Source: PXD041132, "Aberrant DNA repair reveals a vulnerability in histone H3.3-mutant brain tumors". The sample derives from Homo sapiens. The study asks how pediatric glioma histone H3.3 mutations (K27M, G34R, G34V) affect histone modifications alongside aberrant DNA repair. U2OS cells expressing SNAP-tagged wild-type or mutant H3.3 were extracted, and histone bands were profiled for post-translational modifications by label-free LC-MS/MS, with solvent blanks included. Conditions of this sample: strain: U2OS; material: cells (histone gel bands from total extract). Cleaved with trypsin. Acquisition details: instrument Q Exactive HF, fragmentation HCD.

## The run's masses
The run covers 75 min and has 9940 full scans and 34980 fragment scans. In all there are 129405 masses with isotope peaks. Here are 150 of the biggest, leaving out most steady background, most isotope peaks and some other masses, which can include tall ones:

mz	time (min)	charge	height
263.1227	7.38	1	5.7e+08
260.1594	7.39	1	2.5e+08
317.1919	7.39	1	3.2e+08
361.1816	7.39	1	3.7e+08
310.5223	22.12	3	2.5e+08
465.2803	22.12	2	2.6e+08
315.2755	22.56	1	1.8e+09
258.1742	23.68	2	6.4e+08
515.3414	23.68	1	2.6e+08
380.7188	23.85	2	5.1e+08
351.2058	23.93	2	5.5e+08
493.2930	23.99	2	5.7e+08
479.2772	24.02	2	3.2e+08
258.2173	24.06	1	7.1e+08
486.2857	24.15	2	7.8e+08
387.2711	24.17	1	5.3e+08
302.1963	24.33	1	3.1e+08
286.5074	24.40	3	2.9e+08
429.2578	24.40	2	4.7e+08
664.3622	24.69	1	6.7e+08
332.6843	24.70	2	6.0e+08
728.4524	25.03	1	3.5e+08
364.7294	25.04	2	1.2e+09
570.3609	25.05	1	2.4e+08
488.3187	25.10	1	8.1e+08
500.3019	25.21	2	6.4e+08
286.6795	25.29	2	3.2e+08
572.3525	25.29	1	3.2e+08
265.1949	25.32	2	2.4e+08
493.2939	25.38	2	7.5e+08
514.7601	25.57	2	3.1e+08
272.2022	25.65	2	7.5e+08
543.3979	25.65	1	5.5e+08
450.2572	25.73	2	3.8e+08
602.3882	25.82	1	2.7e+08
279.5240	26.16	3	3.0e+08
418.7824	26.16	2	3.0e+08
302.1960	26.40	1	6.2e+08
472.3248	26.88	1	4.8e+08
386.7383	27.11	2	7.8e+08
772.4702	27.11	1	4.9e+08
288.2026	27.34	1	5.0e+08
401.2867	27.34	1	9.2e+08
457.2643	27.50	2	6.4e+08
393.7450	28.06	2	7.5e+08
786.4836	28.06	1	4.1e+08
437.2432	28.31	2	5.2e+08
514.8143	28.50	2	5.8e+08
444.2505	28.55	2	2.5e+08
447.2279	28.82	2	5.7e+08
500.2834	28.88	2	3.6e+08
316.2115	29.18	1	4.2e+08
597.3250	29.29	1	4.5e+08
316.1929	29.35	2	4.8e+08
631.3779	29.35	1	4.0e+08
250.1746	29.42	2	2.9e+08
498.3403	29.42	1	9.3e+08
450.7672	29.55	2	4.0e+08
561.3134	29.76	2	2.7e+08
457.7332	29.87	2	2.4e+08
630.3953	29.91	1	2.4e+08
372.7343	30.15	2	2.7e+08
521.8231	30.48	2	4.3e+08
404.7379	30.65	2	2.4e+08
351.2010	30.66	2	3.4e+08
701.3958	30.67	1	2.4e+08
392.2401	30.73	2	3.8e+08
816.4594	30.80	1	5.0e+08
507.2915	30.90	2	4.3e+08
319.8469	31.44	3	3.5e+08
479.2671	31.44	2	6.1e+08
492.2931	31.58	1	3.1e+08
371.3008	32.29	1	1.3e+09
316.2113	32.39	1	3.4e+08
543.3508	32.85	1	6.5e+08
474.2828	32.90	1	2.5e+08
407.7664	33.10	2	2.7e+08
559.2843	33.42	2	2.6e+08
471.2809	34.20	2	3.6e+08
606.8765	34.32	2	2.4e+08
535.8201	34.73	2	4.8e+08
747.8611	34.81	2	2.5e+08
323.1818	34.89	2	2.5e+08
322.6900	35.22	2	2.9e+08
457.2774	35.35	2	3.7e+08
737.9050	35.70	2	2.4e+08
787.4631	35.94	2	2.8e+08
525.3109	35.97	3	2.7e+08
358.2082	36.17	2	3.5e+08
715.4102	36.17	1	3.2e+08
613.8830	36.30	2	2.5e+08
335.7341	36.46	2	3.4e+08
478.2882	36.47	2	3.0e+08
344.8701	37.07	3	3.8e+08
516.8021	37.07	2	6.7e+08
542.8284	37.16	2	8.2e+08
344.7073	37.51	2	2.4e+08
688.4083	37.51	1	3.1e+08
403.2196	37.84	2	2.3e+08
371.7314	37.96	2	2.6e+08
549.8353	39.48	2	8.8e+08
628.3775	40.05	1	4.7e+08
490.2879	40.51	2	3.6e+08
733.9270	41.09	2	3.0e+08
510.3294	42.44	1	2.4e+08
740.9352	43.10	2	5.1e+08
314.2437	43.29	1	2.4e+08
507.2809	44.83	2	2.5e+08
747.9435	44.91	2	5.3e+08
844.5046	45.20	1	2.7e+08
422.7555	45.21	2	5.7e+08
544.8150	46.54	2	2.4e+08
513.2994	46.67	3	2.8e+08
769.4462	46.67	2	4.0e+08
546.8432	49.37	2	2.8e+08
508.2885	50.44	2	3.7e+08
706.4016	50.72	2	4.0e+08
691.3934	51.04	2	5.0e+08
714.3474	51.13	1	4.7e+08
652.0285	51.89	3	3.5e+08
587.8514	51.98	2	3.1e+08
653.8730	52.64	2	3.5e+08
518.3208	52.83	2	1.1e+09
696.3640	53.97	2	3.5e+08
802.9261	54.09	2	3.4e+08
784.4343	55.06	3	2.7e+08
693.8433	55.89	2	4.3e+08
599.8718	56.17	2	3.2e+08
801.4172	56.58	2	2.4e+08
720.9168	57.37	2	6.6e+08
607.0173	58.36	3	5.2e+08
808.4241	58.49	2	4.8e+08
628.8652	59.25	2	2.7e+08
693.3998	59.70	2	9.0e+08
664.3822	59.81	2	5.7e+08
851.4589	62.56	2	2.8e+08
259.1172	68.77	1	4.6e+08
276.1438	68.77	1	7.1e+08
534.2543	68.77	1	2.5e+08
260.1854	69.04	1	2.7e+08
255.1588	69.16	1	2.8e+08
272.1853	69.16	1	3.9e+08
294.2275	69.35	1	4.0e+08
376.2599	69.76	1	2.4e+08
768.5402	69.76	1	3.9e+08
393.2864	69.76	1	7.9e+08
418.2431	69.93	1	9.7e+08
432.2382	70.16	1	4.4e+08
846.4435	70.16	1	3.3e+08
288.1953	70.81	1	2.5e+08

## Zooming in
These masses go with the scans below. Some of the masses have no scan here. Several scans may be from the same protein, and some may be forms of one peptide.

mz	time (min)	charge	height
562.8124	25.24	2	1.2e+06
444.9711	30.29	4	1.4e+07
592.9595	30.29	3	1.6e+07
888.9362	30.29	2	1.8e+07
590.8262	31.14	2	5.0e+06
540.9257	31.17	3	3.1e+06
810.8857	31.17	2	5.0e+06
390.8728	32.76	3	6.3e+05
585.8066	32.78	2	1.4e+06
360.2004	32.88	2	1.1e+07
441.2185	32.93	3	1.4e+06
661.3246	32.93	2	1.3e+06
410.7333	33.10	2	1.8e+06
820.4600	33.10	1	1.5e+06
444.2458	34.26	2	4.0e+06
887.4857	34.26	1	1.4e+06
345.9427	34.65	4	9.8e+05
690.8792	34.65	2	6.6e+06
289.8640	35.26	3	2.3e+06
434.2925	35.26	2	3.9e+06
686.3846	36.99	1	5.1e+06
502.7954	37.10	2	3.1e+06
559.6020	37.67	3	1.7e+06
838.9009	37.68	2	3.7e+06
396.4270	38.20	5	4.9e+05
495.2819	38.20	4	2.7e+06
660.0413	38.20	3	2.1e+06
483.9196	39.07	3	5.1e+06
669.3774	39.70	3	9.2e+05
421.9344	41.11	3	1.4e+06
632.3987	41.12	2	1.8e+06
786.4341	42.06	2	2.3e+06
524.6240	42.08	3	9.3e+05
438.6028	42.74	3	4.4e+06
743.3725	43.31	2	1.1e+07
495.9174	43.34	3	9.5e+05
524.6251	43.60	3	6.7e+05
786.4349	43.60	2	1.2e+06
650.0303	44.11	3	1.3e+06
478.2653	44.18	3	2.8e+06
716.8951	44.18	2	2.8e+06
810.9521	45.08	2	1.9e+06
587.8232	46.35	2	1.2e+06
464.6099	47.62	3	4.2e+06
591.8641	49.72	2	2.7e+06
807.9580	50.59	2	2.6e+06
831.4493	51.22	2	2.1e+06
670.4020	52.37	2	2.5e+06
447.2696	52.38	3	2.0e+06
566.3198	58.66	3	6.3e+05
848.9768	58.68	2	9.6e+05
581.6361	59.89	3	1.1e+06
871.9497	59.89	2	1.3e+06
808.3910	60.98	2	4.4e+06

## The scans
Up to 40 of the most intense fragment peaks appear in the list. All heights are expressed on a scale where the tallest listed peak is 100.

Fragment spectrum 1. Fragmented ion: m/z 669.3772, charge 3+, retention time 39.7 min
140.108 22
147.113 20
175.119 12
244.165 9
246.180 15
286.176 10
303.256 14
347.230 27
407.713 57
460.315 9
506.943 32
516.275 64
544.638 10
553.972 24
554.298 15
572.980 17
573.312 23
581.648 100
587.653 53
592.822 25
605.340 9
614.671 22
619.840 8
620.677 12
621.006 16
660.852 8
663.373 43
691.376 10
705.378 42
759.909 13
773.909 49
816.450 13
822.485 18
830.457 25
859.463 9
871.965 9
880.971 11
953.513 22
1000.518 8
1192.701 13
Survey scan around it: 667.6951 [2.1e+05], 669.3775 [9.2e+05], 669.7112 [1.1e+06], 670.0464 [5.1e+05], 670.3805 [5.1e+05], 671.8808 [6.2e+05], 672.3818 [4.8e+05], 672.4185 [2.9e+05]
Peaks accounted for: b7(2+) = 407.71, b14(2+) = 773.91, precursor-H2O(3+) = 663.37, b13(2+) = 705.38, y3 = 347.23, b10(2+) = 592.82, b15(2+) = 830.46, y1 = 147.11, y8 = 822.49, y2 = 246.18, y11 = 1192.70, b16(2+) = 880.97, y4 = 460.32, b16-H2O(2+) = 871.97, b9 = 1000.52, b12-H2O(2+) = 660.85
Call: RAVSREDSVK[Propionyl]PGAHLTVK
Match confidence: weak, 40%
Alternatives: none

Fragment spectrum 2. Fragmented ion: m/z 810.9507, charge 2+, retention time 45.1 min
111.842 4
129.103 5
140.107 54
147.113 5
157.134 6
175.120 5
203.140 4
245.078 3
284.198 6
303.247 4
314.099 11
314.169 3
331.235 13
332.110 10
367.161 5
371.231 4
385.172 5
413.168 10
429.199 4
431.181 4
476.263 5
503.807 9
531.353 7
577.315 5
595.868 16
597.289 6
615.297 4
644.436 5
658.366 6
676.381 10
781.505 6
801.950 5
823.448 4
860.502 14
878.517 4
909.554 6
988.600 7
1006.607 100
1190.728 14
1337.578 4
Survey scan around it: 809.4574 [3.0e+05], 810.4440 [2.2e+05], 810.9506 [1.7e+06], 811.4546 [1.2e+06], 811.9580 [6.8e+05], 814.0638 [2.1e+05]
Peaks accounted for: y9 = 1006.61, y10(2+) = 595.87, y10 = 1190.73, y2 = 331.24, b3-H2O = 314.10, b3 = 332.11, b4-H2O = 413.17, y9(2+) = 503.81, y4 = 531.35, y9-H2O = 988.60, y8 = 909.55, int. VK[Propionyl] = 284.20, b5-H2O = 597.29, y5 = 644.44, int. PGAHL = 476.26, y1 = 147.11, y1-H2O = 129.10, precursor-H2O(2+) = 801.95, int. PGAHLT = 577.32, b4 = 431.18, int. SVK[Propionyl] = 371.23, b5 = 615.30, b2 = 245.08
Call: EDSVK[Propionyl]PGAHLTVK[Propionyl]K
Match confidence: strong, 90%
Alternatives: none

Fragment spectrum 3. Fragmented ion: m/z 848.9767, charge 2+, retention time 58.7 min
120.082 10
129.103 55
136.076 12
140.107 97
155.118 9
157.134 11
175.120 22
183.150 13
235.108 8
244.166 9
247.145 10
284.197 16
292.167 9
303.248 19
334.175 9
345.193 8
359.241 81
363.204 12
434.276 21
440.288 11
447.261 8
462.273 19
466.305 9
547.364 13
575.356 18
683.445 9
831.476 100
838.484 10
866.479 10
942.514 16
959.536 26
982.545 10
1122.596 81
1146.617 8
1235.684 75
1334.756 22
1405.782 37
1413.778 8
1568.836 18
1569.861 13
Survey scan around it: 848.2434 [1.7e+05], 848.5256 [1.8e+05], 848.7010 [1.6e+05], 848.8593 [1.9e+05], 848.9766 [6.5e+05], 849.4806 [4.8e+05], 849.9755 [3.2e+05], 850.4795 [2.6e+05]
Peaks accounted for: y6 = 831.48, y8 = 1122.60, y2 = 359.24, y9 = 1235.68, y11 = 1405.78, y7 = 959.54, y10 = 1334.76, y1 = 175.12, a4 = 434.28, b4 = 462.27, b5 = 575.36, int. AVL = 284.20, y7-NH3 = 942.51, a5 = 547.36, imm Y = 136.08, b3 = 363.20, b7 = 866.48, a7 = 838.48, imm F = 120.08, b2 = 292.17, int. YAV = 334.18, int. YA = 235.11, int. YAVL = 447.26, b3-H2O = 345.19
Call: KYAVLYQPLFDK[Propionyl]R
Match confidence: strong, 90%
Alternatives: none

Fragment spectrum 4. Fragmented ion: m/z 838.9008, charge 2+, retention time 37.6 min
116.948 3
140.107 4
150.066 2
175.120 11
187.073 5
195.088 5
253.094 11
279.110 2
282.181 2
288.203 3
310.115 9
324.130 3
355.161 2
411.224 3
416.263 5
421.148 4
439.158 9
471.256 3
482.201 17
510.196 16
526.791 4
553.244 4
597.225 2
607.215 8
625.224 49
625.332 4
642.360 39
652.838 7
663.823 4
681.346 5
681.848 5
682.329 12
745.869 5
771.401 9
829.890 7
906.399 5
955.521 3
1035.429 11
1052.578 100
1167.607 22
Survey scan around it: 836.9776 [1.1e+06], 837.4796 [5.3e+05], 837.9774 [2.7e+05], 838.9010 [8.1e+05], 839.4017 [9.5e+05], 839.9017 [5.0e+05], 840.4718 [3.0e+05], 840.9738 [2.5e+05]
Peaks accounted for: y8 = 1052.58, b6 = 625.22, y5 = 642.36, y9 = 1167.61, a5 = 482.20, b5 = 510.20, y1 = 175.12, int. HD = 253.09, int. GHD = 310.12, int. EGHD = 439.16, y6 = 771.40, b6-H2O = 607.22, precursor-H2O(2+) = 829.89, y10(2+) = 652.84, y3 = 416.26, y11(2+) M+1 = 681.85, y11(2+) = 681.35, b8 = 906.40, int. GH = 195.09, y12(2+) = 745.87, b2 = 187.07, y8(2+) = 526.79, y5-NH3 = 625.33, y7 = 955.52, y2 = 288.20, int. EGH = 324.13, int. PK[Propionyl]E = 411.22, a6 = 597.23, int. PK[Propionyl] = 282.18, int. PEQ = 355.16
Call: GEEGHDPK[Propionyl]EPEQLR
Match confidence: strong, 90%
Alternatives: none

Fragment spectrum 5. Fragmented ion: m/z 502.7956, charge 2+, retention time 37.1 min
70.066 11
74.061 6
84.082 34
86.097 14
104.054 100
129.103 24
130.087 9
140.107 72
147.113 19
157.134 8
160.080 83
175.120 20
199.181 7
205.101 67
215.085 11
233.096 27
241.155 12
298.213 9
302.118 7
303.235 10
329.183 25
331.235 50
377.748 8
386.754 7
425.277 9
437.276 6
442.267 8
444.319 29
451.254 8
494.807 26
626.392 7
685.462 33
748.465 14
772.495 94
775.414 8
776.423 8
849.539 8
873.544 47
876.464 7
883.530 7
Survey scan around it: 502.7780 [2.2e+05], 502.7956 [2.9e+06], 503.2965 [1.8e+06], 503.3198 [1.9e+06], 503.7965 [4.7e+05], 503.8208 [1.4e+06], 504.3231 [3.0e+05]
Peaks accounted for: imm M = 104.05, y6 = 772.50, a2 = 205.10, y2 = 331.24, y7 = 873.54, imm K-NH3 = 84.08, y5 = 685.46, y3 = 444.32, b2 = 233.10, int. SGK[Propionyl] = 329.18, y1-H2O = 129.10, y1 = 147.11, imm L/I = 86.10, b2-H2O = 215.09, y1-NH3 = 130.09, int. K[Propionyl]I = 298.21, y6-H2O(2+) = 377.75, int. SGK[Propionyl]I = 442.27, b3-H2O = 302.12, y6(2+) = 386.75, imm T = 74.06, y7(2+) = 437.28
Call: MTSGK[Propionyl]IK[Propionyl]K
Match confidence: strong, 90%
Alternatives: none

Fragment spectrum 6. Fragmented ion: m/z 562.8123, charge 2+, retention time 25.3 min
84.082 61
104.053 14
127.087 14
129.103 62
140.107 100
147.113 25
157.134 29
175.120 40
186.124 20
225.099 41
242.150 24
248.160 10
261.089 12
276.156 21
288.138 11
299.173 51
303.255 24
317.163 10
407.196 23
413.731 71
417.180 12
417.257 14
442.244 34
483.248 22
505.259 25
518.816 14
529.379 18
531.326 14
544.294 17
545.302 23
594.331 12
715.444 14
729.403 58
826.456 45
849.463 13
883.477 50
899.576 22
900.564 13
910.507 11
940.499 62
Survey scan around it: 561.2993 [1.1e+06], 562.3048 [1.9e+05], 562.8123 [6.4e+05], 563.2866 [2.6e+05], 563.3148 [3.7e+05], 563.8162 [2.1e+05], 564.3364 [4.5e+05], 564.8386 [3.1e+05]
Peaks accounted for: y8(2+) = 413.73, y10 = 940.50, imm K-NH3 = 84.08, y7 = 729.40, b3 = 299.17, y9 = 883.48, y8 = 826.46, y1 = 175.12, y9(2+) = 442.24, a1 = 157.13, b2 = 242.15, int. GK = 186.12, y4 = 417.26
Call: K[Propionyl]GGPPSQGGKR
Match confidence: moderate, 80%
Alternatives: [Propionyl]-KGGPPSQGGKR (very weak, 5%)
Positional isomers that this scan does not fully resolve.

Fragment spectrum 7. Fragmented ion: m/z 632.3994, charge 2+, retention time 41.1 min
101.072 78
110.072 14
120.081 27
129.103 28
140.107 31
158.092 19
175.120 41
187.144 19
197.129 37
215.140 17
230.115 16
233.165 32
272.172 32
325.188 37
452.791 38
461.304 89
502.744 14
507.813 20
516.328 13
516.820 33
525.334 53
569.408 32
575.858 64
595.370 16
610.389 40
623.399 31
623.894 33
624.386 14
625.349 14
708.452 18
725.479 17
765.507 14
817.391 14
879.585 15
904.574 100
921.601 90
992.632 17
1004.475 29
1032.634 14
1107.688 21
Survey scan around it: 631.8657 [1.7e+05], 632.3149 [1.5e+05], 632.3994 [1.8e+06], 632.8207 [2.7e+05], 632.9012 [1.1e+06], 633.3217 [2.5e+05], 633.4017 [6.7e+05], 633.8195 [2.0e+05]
Peaks accounted for: y7-NH3 = 904.57, y7 = 921.60, y7(2+) = 461.30, imm Q = 101.07, y9(2+) = 575.86, y8(2+) = 525.33, y1 = 175.12, y7-NH3(2+) = 452.79, b3-H2O = 325.19, b2-H2O = 197.13, y8-NH3(2+) = 516.82, y2 = 272.17, precursor-H2O(2+) = 623.40, y1-NH3 = 158.09, a2 = 187.14, y5-NH3 = 708.45, b2 = 215.14, b8 = 992.63, y5 = 725.48, int. TQ = 230.12, y4-NH3 = 595.37, y8-NH3 = 1032.63
Call: ITQPVLK[Propionyl]RPR
Match confidence: strong, 90%
Alternatives: none

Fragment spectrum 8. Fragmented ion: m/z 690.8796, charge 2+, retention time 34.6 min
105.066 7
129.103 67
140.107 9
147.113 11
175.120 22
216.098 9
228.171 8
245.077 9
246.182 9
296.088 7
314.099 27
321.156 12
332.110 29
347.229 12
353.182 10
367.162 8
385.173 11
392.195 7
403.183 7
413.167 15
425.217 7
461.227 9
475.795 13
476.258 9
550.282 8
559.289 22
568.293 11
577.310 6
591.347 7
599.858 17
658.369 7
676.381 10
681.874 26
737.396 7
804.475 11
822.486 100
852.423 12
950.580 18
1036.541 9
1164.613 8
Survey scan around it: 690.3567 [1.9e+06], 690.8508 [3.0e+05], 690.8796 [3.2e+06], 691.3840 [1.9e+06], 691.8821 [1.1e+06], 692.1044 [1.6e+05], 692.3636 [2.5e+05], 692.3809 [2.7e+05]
Against scan 2, the neutral mass is about 240.14 Da lighter. Shared peaks include scan 2's b2, b3 and y1. Moved by the same mass, divided by the ion's charge: scan 2's y10 to 950.58 (y9 here), y10(2+) to 475.80 (y9(2+) here).
Peaks accounted for: y8 = 822.49, y1-H2O = 129.10, b3 = 332.11, b3-H2O = 314.10, precursor-H2O(2+) = 681.87, b11-H2O(2+) = 559.29, y9 = 950.58, b4-H2O = 413.17, y9(2+) = 475.80, y3 = 347.23, y1 = 147.11, y8-H2O = 804.48, b11(2+) = 568.29, b9(2+) = 461.23, y2 = 246.18, b2 = 245.08, y2-H2O = 228.17, int. PGAHLT = 577.31
Call: EDSVKPGAHLTVK
Match confidence: very strong, 99%
Alternatives: none

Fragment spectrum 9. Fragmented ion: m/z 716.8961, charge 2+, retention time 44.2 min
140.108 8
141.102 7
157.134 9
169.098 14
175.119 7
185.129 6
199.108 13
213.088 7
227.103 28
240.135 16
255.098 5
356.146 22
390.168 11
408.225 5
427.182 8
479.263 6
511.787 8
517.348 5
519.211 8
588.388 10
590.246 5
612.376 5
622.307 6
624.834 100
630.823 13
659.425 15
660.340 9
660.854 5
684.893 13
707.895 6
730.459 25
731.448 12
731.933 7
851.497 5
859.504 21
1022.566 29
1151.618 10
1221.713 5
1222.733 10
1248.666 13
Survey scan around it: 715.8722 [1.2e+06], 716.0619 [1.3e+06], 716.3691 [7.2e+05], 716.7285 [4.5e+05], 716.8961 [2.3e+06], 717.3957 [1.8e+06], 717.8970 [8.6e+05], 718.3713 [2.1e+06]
Peaks accounted for: y11(2+) = 624.83, y9 = 1022.57, int. PE = 227.10, y7 = 730.46, y8 = 859.50, y6 = 659.43, int. AP = 169.10, y11 = 1248.67, int. PE-CO = 199.11, int. PEY = 390.17, y10 = 1151.62, y5 = 588.39, a2 = 157.13, y9(2+) = 511.79, int. PEYE = 519.21, int. AP-CO = 141.10, precursor-H2O(2+) = 707.90, b2 = 185.13, int. PEYEA = 590.25, y4 = 517.35
Call: LAPEYEAAATRLK
Match confidence: very strong, 99%
Alternatives: none

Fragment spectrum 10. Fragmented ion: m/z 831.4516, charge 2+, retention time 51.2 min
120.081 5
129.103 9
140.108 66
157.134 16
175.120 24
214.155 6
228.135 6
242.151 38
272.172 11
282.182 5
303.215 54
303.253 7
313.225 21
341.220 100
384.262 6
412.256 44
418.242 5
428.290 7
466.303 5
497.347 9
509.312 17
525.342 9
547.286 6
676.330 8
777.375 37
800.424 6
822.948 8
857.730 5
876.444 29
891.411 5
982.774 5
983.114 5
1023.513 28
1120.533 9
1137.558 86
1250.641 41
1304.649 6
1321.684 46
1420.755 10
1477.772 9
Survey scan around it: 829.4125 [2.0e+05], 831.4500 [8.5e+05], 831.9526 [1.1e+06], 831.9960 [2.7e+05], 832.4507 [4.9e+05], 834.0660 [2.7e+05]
Peaks accounted for: b3 = 341.22, y9 = 1137.56, y2 = 303.22, y11 = 1321.68, b4 = 412.26, y10 = 1250.64, b2 = 242.15, y6 = 777.38, y7 = 876.44, y8 = 1023.51, y1 = 175.12, a3 = 313.23, a1 = 157.13, y12 = 1420.76, y13 = 1477.77, y9-NH3 = 1120.53, a5 = 497.35, b5 = 525.34, y5 = 676.33, a4 = 384.26, y4 = 547.29, a2 = 214.16, int. IN = 228.14, y11-NH3 = 1304.65, y3 = 418.24, imm F = 120.08
Call: K[Propionyl]GVAINFVTEEDKR
Match confidence: moderate, 75%
Alternatives: [Propionyl]-KGVAINFVTEEDKR (very weak, 15%)
Positional isomers that this scan does not fully resolve.

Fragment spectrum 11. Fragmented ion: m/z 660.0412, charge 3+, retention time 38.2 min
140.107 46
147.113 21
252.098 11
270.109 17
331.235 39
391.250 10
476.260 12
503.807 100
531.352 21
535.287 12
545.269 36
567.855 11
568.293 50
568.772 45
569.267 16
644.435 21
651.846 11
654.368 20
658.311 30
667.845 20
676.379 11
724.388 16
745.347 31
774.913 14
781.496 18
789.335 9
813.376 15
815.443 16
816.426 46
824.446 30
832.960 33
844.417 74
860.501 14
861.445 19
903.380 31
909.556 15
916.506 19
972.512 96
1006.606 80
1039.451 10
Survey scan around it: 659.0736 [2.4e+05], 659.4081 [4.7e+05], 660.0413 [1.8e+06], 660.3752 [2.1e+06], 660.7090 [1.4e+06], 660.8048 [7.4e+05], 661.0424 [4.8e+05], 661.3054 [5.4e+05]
Compared with scan 2, the neutral mass is about 357.21 Da heavier. Recurring here: scan 2's y1, y2, y4, y5, y8, y9 and y9(2+). Moved by the same mass: that scan's b5 to 972.51 (b9 here).
Peaks accounted for: y9(2+) = 503.81, b9 = 972.51, y9 = 1006.61, b8 = 844.42, a8 = 816.43, y2 = 331.24, b7 = 745.35, b16(2+) = 824.45, b6 = 658.31, y1 = 147.11, y5 = 644.44, y4 = 531.35, b13(2+) = 667.85, precursor-NH3(3+) = 654.37, b17(2+) = 916.51, y6 = 781.50, b14(2+) = 724.39, b16-H2O(2+) = 815.44, y8 = 909.56, b15(2+) = 774.91, int. PGAHL = 476.26, b10(2+) = 535.29, y10(2+) = 567.86, y6(2+) = 391.25
Call: AVSREDSVKPGAHLTVK[Propionyl]K
Match confidence: strong, 90%
Alternatives: none

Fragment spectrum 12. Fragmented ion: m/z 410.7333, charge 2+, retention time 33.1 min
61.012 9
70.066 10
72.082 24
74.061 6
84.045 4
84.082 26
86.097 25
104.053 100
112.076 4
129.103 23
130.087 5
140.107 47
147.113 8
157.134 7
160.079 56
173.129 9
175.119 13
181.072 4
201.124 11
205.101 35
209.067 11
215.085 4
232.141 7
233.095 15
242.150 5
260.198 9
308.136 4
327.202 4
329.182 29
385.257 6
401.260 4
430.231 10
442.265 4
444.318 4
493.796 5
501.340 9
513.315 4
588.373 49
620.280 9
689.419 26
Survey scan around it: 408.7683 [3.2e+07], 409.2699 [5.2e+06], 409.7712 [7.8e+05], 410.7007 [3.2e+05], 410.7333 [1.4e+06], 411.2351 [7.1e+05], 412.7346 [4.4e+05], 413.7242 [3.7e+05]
Relative to scan 5, this peptide measures about 184.12 Da lighter. Shared peaks include that scan's b2 and y1. Moved by the same mass: that scan's y3 to 260.20 (y2 here), y5 to 501.34 (y4 here), y6 to 588.37 (y5 here), y7 to 689.42 (y6 here).
Peaks accounted for: imm M = 104.05, y5 = 588.37, a2 = 205.10, int. SGK[Propionyl] = 329.18, y6 = 689.42, imm K-NH3 = 84.08, imm L/I = 86.10, y1-H2O = 129.10, b2 = 233.10, int. TSGK[Propionyl] = 430.23, y4 = 501.34, y2 = 260.20, y1 = 147.11, imm T = 74.06, int. GK[Propionyl] = 242.15, y1-NH3 = 130.09, b2-H2O = 215.09, y3 = 444.32, int. SGK[Propionyl]I = 442.27
Call: MTSGK[Propionyl]IK
Match confidence: strong, 90%
Alternatives: none

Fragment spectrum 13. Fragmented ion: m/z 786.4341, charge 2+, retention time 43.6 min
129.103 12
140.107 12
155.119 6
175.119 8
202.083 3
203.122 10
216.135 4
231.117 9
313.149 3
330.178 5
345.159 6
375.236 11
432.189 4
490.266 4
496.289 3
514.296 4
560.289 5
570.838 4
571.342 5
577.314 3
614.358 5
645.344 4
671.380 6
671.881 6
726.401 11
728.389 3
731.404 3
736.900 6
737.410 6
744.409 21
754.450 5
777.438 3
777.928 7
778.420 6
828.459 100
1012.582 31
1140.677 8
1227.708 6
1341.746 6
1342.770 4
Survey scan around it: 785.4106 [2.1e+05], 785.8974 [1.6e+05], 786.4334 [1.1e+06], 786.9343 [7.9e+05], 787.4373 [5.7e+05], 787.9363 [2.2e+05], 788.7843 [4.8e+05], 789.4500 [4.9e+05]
Peaks accounted for: y7 = 828.46, y8 = 1012.58, b6 = 744.41, b6-H2O = 726.40, y3 = 375.24, a2 = 203.12, b2 = 231.12, y1 = 175.12, y9 = 1140.68, precursor-NH3(2+) = 777.93, b3 = 345.16, y11 = 1341.75, y10 = 1227.71, y11(2+) M+1 = 671.88, y12(2+) = 736.90, y11(2+) = 671.38, int. NSK = 330.18, y10(2+) = 614.36, b5 = 560.29, y9(2+) M+1 = 571.34, int. SK = 216.14, b4 = 432.19, y4 = 490.27, y9(2+) = 570.84, int. NSKK[Propionyl] = 514.30, y6 = 731.40, int. NS = 202.08, y12-NH3(2+) = 728.39
Call: VMNSKK[Propionyl]PQLDVTR
Match confidence: strong, 90%
Alternatives: none

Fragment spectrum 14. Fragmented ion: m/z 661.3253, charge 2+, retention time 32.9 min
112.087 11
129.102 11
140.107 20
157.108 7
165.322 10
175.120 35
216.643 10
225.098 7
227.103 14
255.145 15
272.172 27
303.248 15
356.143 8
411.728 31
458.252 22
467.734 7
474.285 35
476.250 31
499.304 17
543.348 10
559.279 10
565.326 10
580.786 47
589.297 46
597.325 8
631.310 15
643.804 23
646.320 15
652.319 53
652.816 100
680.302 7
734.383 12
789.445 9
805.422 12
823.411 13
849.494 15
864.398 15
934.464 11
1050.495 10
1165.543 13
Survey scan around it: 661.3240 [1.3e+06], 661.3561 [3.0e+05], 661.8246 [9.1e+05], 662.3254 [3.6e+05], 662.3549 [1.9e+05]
Peaks accounted for: precursor-NH3(2+) = 652.82, precursor-H2O(2+) = 652.32, y9-NH3(2+) = 580.79, y9(2+) = 589.30, y1 = 175.12, y6(2+) = 411.73, y7(2+) = 476.25, y2 = 272.17, y3 = 458.25, b8 = 864.40, y2-NH3 = 255.15, int. PE = 227.10, y6-NH3 = 805.42, y5-NH3 = 734.38, y7-NH3 = 934.46, imm R-NH3 = 112.09, y4-NH3 = 597.33, y7-NH3(2+) = 467.73, y1-H2O = 157.11
Call: GSPEEAHRWPR
Match confidence: very strong, 99%
Alternatives: none

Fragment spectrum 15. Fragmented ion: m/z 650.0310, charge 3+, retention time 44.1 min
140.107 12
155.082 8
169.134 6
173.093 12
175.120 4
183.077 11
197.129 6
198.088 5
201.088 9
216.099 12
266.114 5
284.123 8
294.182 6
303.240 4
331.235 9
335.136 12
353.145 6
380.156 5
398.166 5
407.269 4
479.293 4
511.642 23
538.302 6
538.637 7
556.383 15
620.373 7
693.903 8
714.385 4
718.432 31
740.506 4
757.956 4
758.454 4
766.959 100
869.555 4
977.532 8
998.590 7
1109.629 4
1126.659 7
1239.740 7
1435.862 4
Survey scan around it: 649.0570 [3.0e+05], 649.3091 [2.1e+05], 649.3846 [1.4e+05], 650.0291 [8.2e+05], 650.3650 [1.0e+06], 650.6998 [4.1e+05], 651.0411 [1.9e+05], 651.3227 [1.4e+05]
Peaks accounted for: y12(2+) = 766.96, y11(2+) = 718.43, y4 = 556.38, a2 = 173.09, int. TN = 216.10, b2-H2O = 183.08, y2 = 331.24, b2 = 201.09, b3-H2O = 284.12, y8 = 1126.66, y7 = 998.59, y9(2+) = 620.37, y9 = 1239.74, int. PPV = 294.18, int. PV = 197.13, int. PV-CO = 169.13, int. TN-H2O = 198.09, b4-H2O = 398.17, int. PPVI = 407.27, y12-NH3(2+) = 758.45, y6 = 869.56, y5 = 740.51, y8-NH3 = 1109.63, y11 = 1435.86, y12-H2O(2+) = 757.96
Call: EATNPPVIQEEK[Propionyl]PKK[Propionyl]K
Match confidence: strong, 85%
Alternatives: none

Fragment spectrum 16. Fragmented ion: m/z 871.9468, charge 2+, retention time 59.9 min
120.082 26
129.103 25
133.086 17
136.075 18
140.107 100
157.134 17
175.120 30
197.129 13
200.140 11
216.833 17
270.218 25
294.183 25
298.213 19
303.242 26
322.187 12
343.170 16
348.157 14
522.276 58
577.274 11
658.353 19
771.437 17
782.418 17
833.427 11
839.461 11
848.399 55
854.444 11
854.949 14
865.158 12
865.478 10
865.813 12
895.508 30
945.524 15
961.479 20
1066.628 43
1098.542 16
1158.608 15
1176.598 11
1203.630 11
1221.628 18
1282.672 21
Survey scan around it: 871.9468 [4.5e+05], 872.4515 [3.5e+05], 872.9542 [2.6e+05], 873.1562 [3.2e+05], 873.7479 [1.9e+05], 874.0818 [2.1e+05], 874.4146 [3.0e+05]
Peaks accounted for: y4 = 522.28, y7 = 848.40, b7 = 895.51, imm F = 120.08, y2 = 294.18, y1-H2O = 129.10, y10 = 1282.67, y8 = 961.48, b10 = 1221.63, b6 = 782.42, y9 = 1098.54, b3 = 348.16, b10-H2O = 1203.63
Call: EFALK[Propionyl]HLPNDPMFK
Match confidence: strong, 90%
Alternatives: none

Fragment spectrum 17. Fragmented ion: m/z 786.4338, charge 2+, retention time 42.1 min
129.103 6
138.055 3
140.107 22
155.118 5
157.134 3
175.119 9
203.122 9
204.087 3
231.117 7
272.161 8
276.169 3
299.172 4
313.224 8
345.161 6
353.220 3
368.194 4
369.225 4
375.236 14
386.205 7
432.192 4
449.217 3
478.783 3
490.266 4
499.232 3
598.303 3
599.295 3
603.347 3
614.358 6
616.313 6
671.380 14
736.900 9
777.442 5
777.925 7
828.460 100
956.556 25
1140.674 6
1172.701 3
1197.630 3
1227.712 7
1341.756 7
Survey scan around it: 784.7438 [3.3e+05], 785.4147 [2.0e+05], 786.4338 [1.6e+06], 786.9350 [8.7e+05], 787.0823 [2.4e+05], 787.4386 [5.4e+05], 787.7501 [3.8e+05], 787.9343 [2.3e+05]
The same precursor as scan 13, but 2 min earlier. A modification may sit on another residue here, which would move the fragments between the two sites. The peaks in common include scan 13's y4, y7, y9, y10, y10(2+), y11, y11(2+) and y12(2+).
Peaks accounted for: y7 = 828.46, y8 = 956.56, y3 = 375.24, y11(2+) = 671.38, y1 = 175.12, a2 = 203.12, y12(2+) = 736.90, int. K[Propionyl]K = 313.22, int. SK[Propionyl] = 272.16, precursor-NH3(2+) = 777.93, int. NSK[Propionyl] = 386.21, b2 = 231.12, y11 = 1341.76, y10 = 1227.71, y9 = 1140.67, b5 = 616.31, y10(2+) = 614.36, b3 = 345.16, y4 = 490.27, int. NSK[Propionyl]-H2O = 368.19, b4 = 432.19, b5-H2O = 598.30, y5 = 603.35, b5-NH3 = 599.30, y2 = 276.17, b10 = 1197.63, y8(2+) = 478.78
Call: VMNSK[Propionyl]KPQLDVTR
Match confidence: strong, 90%
Alternatives: none

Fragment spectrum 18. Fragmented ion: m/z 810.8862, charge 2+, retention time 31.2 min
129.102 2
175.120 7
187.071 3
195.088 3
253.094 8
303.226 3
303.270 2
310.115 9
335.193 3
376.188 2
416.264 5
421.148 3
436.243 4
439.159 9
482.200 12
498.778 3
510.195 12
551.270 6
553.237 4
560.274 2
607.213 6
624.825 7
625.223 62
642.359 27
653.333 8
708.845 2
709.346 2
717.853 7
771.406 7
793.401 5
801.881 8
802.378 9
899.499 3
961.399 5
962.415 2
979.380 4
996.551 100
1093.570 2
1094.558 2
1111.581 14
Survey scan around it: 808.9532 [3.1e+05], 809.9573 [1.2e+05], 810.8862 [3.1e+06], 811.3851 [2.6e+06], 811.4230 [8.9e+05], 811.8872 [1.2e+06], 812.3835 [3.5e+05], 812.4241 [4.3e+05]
Against scan 4, the neutral mass is about 56.03 Da lighter. The peaks in common include that scan's b2, b5, b6, y1, y3, y5 and y6. Shifted by that mass, divided by the ion's charge: scan 4's y7 to 899.50, y8 to 996.55, y8(2+) to 498.78, y9 to 1111.58, y10(2+) to 624.83.
Peaks accounted for: y8 = 996.55, b6 = 625.22, y5 = 642.36, y9 = 1111.58, a5 = 482.20, b5 = 510.20, precursor-NH3(2+) = 802.38, int. EGHD = 439.16, int. GHD = 310.12, precursor-H2O(2+) = 801.88, y11(2+) = 653.33, int. HD = 253.09, y12(2+) = 717.85, y6 = 771.41, y10(2+) = 624.83, y1 = 175.12, b6-H2O = 607.21, y3 = 416.26, b9-H2O = 961.40, y7 = 899.50, y8(2+) = 498.78, b2 = 187.07, int. GH = 195.09, y12-NH3(2+) = 709.35, y12-H2O(2+) = 708.85, y9-NH3 = 1094.56, y9-H2O = 1093.57
Call: GEEGHDPKEPEQLR
Match confidence: very strong, 99%
Alternatives: none

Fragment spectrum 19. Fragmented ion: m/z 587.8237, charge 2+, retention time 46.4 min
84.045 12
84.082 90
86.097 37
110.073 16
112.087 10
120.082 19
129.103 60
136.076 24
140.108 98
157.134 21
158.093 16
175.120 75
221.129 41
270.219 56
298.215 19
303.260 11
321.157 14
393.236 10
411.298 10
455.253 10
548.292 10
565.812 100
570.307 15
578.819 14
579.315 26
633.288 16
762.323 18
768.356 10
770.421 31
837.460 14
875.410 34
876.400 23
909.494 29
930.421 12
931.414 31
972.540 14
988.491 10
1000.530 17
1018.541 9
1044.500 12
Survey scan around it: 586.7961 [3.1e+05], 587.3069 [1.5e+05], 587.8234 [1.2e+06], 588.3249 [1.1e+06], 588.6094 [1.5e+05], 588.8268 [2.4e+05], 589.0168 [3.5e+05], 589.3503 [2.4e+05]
Peaks accounted for: y1 = 175.12, a2 = 221.13, y5 = 770.42, y6-NH3 = 909.49, precursor-NH3(2+) = 579.32, imm Y = 136.08, imm F = 120.08, b7 = 1000.53, y1-NH3 = 158.09, y2-NH3 = 321.16, precursor-H2O(2+) = 578.82, b6 = 837.46, imm R-NH3 = 112.09, y6-NH3(2+) = 455.25
Call: TFRK[Propionyl]FTYR
Match confidence: weak, 40%
Alternatives: none

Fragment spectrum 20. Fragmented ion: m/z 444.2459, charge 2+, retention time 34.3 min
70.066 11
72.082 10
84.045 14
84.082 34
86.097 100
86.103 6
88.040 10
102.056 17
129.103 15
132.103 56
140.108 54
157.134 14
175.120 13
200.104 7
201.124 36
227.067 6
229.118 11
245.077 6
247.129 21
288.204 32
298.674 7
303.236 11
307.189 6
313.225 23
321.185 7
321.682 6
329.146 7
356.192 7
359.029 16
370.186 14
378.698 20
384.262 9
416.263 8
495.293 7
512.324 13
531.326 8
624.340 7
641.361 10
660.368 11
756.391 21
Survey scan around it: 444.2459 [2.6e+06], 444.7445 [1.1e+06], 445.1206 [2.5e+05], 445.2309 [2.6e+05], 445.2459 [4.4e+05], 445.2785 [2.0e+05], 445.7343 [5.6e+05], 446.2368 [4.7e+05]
Peaks accounted for: imm L/I = 86.10, y1 = 132.10, imm K-NH3 = 84.08, b2 = 313.23, y2 = 247.13, b6 = 756.39, b6(2+) = 378.70, imm E = 102.06, b6-NH3(2+) = 370.19, imm E-H2O = 84.05, b4 = 512.32, y2-H2O = 229.12, b5 = 641.36, imm D = 88.04, b3 = 384.26, int. AQE = 329.15, b4-NH3 = 495.29, b5(2+) = 321.19, int. AQ = 200.10, b5-NH3 = 624.34, int. ED = 245.08, int. ED-H2O = 227.07
Call: KK[Propionyl]AQEDL
Match confidence: strong, 85%
Alternatives: none

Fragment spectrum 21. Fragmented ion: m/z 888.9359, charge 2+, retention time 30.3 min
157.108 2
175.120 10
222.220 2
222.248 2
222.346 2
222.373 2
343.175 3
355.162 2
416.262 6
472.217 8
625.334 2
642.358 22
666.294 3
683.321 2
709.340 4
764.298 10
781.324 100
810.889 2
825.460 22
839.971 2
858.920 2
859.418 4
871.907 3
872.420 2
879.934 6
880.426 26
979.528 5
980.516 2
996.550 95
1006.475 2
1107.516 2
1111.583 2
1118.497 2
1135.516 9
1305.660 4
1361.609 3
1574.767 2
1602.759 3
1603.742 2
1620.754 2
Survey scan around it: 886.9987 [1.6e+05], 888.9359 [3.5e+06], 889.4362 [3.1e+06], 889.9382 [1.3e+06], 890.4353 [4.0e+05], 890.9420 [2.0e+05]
Against scan 18, this peptide measures about 156.10 Da heavier. Recurring here: scan 18's y1, y3, y5, y8 and y9. Moved by the same mass: scan 18's b2 to 343.18 (b3 here), b5 to 666.29 (b6 here), b6 to 781.32 (b7 here).
Peaks accounted for: b7 = 781.32, y8 = 996.55, precursor-NH3(2+) = 880.43, y5 = 642.36, b7-NH3 = 764.30, y1 = 175.12, b10 = 1135.52, b4 = 472.22, y3 = 416.26, precursor-H2O(2+) = 879.93, y8-NH3 = 979.53, y11 = 1305.66, y12-NH3(2+) = 709.34, b6 = 666.29, b3 = 343.18, b12 = 1361.61, b14 = 1602.76, b9 = 1006.48, y14-NH3 = 1603.74, y5-NH3 = 625.33, y9 = 1111.58, y14(2+) = 810.89, y1-H2O = 157.11, b10-NH3 = 1118.50, y14 = 1620.75, int. PEQ = 355.16, a14 = 1574.77, a10 = 1107.52
Call: RGEEGHDPKEPEQLR
Match confidence: very strong, 99%
Alternatives: none

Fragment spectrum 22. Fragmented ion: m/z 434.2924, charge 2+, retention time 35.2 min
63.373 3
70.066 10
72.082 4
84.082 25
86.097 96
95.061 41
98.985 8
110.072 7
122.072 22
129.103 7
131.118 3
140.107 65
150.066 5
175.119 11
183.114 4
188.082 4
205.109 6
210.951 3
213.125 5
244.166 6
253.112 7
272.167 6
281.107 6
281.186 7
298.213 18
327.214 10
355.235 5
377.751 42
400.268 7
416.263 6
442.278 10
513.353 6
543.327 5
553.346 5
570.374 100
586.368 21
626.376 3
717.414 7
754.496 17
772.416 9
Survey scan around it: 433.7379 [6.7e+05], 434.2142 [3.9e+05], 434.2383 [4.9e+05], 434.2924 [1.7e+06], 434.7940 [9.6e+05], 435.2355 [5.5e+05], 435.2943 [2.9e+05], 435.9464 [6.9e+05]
Peaks accounted for: y5 = 570.37, imm L/I = 86.10, y6(2+) = 377.75, imm K-NH3 = 84.08, b2 = 298.21, y6 = 754.50, int. GIR = 327.21, imm P = 70.07, y1-H2O = 129.10, y3 = 400.27, b2-NH3 = 281.19, y2 = 244.17, y4 = 513.35, b3 = 355.24, y5-NH3 = 553.35
Call: LK[Propionyl]GIRPK
Match confidence: strong, 90%
Alternatives: none

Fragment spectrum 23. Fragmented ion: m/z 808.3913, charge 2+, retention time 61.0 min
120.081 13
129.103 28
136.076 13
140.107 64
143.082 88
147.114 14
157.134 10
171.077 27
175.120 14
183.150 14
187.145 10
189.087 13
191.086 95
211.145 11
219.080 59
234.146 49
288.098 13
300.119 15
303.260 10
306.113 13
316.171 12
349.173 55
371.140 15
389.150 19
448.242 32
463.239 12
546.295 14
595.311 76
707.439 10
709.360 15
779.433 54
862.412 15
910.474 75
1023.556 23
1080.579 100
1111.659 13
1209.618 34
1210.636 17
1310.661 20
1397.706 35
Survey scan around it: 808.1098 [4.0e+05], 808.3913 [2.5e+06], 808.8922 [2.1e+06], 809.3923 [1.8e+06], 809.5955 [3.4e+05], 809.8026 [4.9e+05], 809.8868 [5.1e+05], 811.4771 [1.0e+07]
Peaks accounted for: y9 = 1080.58, a2 = 191.09, y5 = 595.31, y7 = 910.47, b2 = 219.08, y3 = 349.17, y6 = 779.43, y2 = 234.15, y12 = 1397.71, y10 = 1209.62, y4 = 448.24, y1-H2O = 129.10, int. ST-H2O = 171.08, y8 = 1023.56, y11 = 1310.66, b4-H2O = 389.15, y1 = 147.11, int. K[Propionyl]FVD = 546.30, int. ST = 189.09, imm F = 120.08, b3 = 306.11, int. MK[Propionyl] = 316.17, int. MK[Propionyl]F = 463.24
Call: SMSTEGLMK[Propionyl]FVDSK
Match confidence: strong, 90%
Alternatives: none

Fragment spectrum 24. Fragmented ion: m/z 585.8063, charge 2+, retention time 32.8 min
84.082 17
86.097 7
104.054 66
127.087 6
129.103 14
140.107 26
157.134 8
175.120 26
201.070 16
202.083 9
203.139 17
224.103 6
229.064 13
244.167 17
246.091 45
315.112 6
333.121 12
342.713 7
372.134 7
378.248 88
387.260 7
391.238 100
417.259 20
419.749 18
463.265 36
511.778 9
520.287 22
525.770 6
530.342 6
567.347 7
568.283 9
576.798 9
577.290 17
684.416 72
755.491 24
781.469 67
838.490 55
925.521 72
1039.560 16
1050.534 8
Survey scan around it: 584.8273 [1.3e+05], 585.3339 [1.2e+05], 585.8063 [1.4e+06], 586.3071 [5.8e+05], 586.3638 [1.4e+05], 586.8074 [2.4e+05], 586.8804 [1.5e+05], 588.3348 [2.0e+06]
Peaks accounted for: y8(2+) = 391.24, y10 = 925.52, y7 = 684.42, y8 = 781.47, imm M = 104.05, y9 = 838.49, b2 = 246.09, y10(2+) = 463.27, y1 = 175.12, y11(2+) = 520.29, y4 = 417.26, y9(2+) = 419.75, precursor-NH3(2+) = 577.29, imm K-NH3 = 84.08, y11 = 1039.56, b2-NH3 = 229.06, b3 = 333.12, int. NS = 202.08, precursor-H2O(2+) = 576.80, y11-NH3(2+) = 511.78, y7(2+) = 342.71, b4-H2O = 372.13, imm L/I = 86.10, y5 = 530.34, b3-H2O = 315.11
Call: MNSGPPGLGGKR
Match confidence: very strong, 99%
Alternatives: none

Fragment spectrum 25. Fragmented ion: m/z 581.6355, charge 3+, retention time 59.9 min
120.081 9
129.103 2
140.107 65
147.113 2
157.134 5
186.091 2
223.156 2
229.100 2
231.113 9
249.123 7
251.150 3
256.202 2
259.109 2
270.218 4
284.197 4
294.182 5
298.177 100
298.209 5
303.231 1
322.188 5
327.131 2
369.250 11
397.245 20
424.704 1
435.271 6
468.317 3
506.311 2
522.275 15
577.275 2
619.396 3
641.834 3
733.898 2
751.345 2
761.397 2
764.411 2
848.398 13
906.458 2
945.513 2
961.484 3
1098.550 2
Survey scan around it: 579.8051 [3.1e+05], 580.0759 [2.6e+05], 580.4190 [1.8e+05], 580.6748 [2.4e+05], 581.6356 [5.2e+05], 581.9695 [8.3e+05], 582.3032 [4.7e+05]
The same neutral mass as scan 16, at another charge and at about the same time. The peaks in common include scan 16's y2, y4, y7, y8 and y9.
Peaks accounted for: y4 = 522.28, y7 = 848.40, int. ALK[Propionyl] = 369.25, imm F = 120.08, a2 = 249.12, int. LK[Propionyl]H = 435.27, y2 = 294.18, y10(2+) = 641.83, y8 = 961.48, int. ALK[Propionyl]H = 506.31, y1-H2O = 129.10, y9 = 1098.55, b2-H2O = 259.11, y1 = 147.11, int. PND = 327.13, y12(2+) = 733.90, y6 = 751.35, b6-H2O = 764.41, y7(2+) = 424.70
Call: EFALK[Propionyl]HLPNDPMFK
Match confidence: strong, 90%
Alternatives: none

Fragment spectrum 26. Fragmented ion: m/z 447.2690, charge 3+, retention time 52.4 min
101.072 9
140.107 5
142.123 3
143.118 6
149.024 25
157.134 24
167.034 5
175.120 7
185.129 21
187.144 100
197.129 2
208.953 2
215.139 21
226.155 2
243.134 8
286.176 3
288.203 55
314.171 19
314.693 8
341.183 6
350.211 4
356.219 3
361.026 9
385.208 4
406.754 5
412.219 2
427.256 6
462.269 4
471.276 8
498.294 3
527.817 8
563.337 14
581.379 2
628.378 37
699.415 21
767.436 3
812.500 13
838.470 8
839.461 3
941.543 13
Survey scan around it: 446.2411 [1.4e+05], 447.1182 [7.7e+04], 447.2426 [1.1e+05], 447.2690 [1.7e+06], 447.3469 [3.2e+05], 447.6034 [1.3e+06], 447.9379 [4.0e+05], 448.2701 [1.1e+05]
Peaks accounted for: a2 = 187.14, y2 = 288.20, y5 = 628.38, int. LA-CO = 157.13, y6 = 699.42, int. LA = 185.13, b2 = 215.14, int. ALE = 314.17, y10(2+) = 563.34, y7 = 812.50, y8 = 941.54, y5(2+) = 314.69, int. LE = 243.13, y9(2+) = 527.82, y8(2+) = 471.28, y1 = 175.12, int. LALE = 427.26, int. PKD = 341.18, y7(2+) = 406.75, y6(2+) = 350.21, y8-H2O(2+) = 462.27, int. LEL = 356.22, b3 = 286.18, int. APKD = 412.22, int. PK = 226.16, b2-H2O = 197.13
Call: TLALELAPKDIR
Match confidence: very strong, 99%
Alternatives: none

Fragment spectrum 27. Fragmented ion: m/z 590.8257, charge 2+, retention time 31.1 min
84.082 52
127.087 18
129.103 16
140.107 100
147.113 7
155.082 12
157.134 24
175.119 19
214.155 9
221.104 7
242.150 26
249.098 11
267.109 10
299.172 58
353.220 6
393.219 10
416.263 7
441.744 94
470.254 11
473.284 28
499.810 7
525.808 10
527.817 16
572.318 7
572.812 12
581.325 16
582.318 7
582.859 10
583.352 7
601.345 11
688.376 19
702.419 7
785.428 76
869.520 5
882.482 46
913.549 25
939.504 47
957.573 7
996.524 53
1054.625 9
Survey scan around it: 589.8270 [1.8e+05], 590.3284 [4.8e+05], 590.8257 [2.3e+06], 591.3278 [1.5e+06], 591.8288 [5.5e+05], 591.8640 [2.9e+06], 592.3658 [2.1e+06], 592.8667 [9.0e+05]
Peaks accounted for: y8(2+) = 441.74, y7 = 785.43, b3 = 299.17, y10 = 996.52, y9 = 939.50, y8 = 882.48, y4 = 473.28, b2 = 242.15, a1 = 157.13, y6 = 688.38, y1 = 175.12, int. GP-CO = 127.09, int. GP = 155.08, y9(2+) = 470.25, y5 = 601.35, y7(2+) = 393.22, a2 = 214.16, precursor-NH3(2+) = 582.32, y3 = 416.26
Call: K[Propionyl]GGPPSQGGK[Propionyl]R
Match confidence: moderate, 75%
Alternatives: [Propionyl]-KGGPPSQGGK[Propionyl]R (very weak, 15%)
Positional isomers that this scan does not fully resolve.

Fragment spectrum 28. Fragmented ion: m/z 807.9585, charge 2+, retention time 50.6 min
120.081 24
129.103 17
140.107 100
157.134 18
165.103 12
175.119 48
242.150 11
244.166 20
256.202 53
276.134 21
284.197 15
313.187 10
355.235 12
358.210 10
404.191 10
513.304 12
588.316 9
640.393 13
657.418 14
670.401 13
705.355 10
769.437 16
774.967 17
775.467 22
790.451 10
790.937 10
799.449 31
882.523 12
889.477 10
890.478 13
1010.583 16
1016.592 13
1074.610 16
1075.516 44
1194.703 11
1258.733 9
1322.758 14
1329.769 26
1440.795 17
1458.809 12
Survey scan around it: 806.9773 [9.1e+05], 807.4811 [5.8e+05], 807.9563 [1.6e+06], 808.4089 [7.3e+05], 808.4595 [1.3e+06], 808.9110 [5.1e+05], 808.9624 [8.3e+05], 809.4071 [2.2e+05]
Peaks accounted for: y1 = 175.12, precursor-NH3(2+) = 799.45, imm F = 120.08, b2 = 276.13, b11 = 1440.80, y8-NH3 = 1010.58, y6-NH3 = 769.44, y10-NH3 = 1322.76, y5 = 657.42, y5-NH3 = 640.39, y10(2+) = 670.40, y7-NH3 = 882.52, y9-NH3 = 1194.70, b3 = 404.19, b4 = 588.32
Call: FQQK[Propionyl]QIENVLRR
Match confidence: weak, 40%
Alternatives: none

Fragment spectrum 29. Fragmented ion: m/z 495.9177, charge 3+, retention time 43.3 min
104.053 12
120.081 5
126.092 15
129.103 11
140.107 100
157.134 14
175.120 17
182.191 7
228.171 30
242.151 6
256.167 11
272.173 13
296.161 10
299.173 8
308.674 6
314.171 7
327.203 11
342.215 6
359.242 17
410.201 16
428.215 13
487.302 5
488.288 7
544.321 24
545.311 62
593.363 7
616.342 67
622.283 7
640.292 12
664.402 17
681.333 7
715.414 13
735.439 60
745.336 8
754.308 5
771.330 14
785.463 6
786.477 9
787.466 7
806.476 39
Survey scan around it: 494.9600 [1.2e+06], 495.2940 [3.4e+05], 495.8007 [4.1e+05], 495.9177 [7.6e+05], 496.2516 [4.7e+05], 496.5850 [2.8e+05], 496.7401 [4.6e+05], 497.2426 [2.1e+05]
Peaks accounted for: y5 = 616.34, y4 = 545.31, y1 = 175.12, y2 = 359.24, b3-H2O = 410.20, b6 = 771.33, y6 = 715.41, b3 = 428.22, b5 = 640.29, imm M = 104.05, b2-H2O = 296.16, int. K[Propionyl]N = 299.17, b5-H2O = 622.28, b2 = 314.17, y3 = 488.29, y5(2+) = 308.67, y2-NH3 = 342.22, b6-NH3 = 754.31
Call: EK[Propionyl]NPDMVAGEK[Propionyl]R
Match confidence: strong, 85%
Alternatives: none

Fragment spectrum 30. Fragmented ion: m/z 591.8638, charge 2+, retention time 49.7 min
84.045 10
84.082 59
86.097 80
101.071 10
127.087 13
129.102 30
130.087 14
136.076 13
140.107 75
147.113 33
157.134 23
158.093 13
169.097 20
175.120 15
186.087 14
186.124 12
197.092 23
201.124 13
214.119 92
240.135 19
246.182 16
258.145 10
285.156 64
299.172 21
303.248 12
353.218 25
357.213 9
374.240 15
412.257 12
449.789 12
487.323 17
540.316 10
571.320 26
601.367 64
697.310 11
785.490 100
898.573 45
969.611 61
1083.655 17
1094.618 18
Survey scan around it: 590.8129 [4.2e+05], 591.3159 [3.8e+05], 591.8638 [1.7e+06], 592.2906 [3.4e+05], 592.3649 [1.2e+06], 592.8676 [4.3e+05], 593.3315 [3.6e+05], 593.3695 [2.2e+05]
Peaks accounted for: y6 = 785.49, b2 = 214.12, imm L/I = 86.10, b3 = 285.16, y5 = 601.37, y8 = 969.61, imm K-NH3 = 84.08, y7 = 898.57, y1 = 147.11, y1-H2O = 129.10, b2-NH3 = 197.09, int. K[Propionyl]N = 299.17, y4 = 487.32, y9 = 1083.66, y2 = 246.18, y3 = 374.24, int. NA = 186.09, y1-NH3 = 130.09, int. NA-CO = 158.09, a2 = 186.12, y7(2+) = 449.79, int. LK[Propionyl]N = 412.26, int. K[Propionyl]NLQ = 540.32, imm Q-NH3 = 84.05, imm Q = 101.07, y3-NH3 = 357.21
Call: VNALK[Propionyl]NLQVK
Match confidence: strong, 90%
Alternatives: none

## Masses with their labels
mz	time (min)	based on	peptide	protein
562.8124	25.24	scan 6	K[Propionyl]GGPPSQGGKR (site uncertain)	RRS1
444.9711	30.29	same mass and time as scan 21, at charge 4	RGEEGHDPKEPEQLR	HNRNPA3
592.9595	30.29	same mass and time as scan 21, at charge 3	RGEEGHDPKEPEQLR	HNRNPA3
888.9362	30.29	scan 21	RGEEGHDPKEPEQLR	HNRNPA3
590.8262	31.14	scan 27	K[Propionyl]GGPPSQGGK[Propionyl]R (site uncertain)	RRS1
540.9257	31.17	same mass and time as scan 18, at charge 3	GEEGHDPKEPEQLR	HNRNPA3
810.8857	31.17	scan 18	GEEGHDPKEPEQLR	HNRNPA3
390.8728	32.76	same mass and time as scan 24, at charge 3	MNSGPPGLGGKR	RRS1
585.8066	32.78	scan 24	MNSGPPGLGGKR	RRS1
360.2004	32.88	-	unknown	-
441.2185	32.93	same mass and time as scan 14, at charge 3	GSPEEAHRWPR	METTL17
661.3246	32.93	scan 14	GSPEEAHRWPR	METTL17
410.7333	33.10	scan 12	MTSGK[Propionyl]IK	PDIA3
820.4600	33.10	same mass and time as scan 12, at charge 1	MTSGK[Propionyl]IK	PDIA3
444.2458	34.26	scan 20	KK[Propionyl]AQEDL	PDIA3
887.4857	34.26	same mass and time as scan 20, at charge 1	KK[Propionyl]AQEDL	PDIA3
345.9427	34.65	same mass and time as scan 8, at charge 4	EDSVKPGAHLTVK	HNRNPA3
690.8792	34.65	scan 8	EDSVKPGAHLTVK	HNRNPA3
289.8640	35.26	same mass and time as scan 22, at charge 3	LK[Propionyl]GIRPK	RRS1
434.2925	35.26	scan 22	LK[Propionyl]GIRPK	RRS1
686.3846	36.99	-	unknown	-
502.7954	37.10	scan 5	MTSGK[Propionyl]IK[Propionyl]K	PDIA3
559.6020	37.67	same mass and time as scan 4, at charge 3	GEEGHDPK[Propionyl]EPEQLR	HNRNPA3
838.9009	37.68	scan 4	GEEGHDPK[Propionyl]EPEQLR	HNRNPA3
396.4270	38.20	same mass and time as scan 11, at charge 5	AVSREDSVKPGAHLTVK[Propionyl]K	HNRNPA3
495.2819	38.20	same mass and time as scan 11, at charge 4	AVSREDSVKPGAHLTVK[Propionyl]K	HNRNPA3
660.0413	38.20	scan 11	AVSREDSVKPGAHLTVK[Propionyl]K	HNRNPA3
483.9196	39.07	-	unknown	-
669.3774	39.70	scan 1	RAVSREDSVK[Propionyl]PGAHLTVK (only a guess)	HNRNPA3, if the peptide is right
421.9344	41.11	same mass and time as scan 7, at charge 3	ITQPVLK[Propionyl]RPR	METTL17
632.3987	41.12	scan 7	ITQPVLK[Propionyl]RPR	METTL17
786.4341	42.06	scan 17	VMNSK[Propionyl]KPQLDVTR	RRS1
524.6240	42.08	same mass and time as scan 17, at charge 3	VMNSK[Propionyl]KPQLDVTR	RRS1
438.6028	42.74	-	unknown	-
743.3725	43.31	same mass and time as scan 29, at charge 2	EK[Propionyl]NPDMVAGEK[Propionyl]R	EIF2S2
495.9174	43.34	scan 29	EK[Propionyl]NPDMVAGEK[Propionyl]R	EIF2S2
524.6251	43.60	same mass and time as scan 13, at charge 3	VMNSKK[Propionyl]PQLDVTR	RRS1
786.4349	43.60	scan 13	VMNSKK[Propionyl]PQLDVTR	RRS1
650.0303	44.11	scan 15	EATNPPVIQEEK[Propionyl]PKK[Propionyl]K	PDIA3
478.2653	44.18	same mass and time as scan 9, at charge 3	LAPEYEAAATRLK	PDIA3
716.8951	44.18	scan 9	LAPEYEAAATRLK	PDIA3
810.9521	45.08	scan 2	EDSVK[Propionyl]PGAHLTVK[Propionyl]K	HNRNPA3
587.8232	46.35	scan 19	TFRK[Propionyl]FTYR (only a guess)	RPS15, if the peptide is right
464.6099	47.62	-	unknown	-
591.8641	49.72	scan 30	VNALK[Propionyl]NLQVK	NAP1L1
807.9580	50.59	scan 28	FQQK[Propionyl]QIENVLRR (only a guess)	EIF2S2, if the peptide is right
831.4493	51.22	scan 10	K[Propionyl]GVAINFVTEEDKR (site uncertain)	EIF4A2
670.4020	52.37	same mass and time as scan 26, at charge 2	TLALELAPKDIR	DHRS2
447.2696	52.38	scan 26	TLALELAPKDIR	DHRS2
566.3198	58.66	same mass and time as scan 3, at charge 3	KYAVLYQPLFDK[Propionyl]R	NAP1L1
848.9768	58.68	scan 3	KYAVLYQPLFDK[Propionyl]R	NAP1L1
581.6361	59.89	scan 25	EFALK[Propionyl]HLPNDPMFK	CS
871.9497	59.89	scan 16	EFALK[Propionyl]HLPNDPMFK	CS
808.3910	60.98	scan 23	SMSTEGLMK[Propionyl]FVDSK	CS

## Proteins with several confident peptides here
- Scans 2, 4, 8, 11, 18 and 21: 5 peptides of Heterogeneous nuclear ribonucleoprotein A3 (HNRNPA3, P51991). These scans cover residues 21-35 and 110-127 of its 378 residues. Scan 1 may belong here too.
- Scans 3 and 30: 2 peptides of Nucleosome assembly protein 1-like 1 (NAP1L1, P55209). These scans cover residues 78-87 and 105-117 of its 391 residues.
- Scans 5, 9, 12, 15 and 20: 5 peptides of Protein disulfide-isomerase A3 (PDIA3, P30101). These scans cover residues 63-75, 227-234 and 483-505 of its 505 residues.
- Scans 6, 13, 17, 22, 24 and 27: 4 peptides of Ribosome biogenesis regulatory protein homolog (RRS1, Q15050). These scans cover residues 120-126, 274-286, 324-334 and 342-353 of its 365 residues.
- Scans 7 and 14: 2 peptides of Ribosome assembly protein METTL17, mitochondrial (METTL17, Q9H7H0). These scans cover residues 377-397 of its 456 residues.
- Scans 16, 23 and 25: 2 peptides of Citrate synthase, mitochondrial (CS, O75390). These scans cover residues 362-375 and 451-464 of its 466 residues.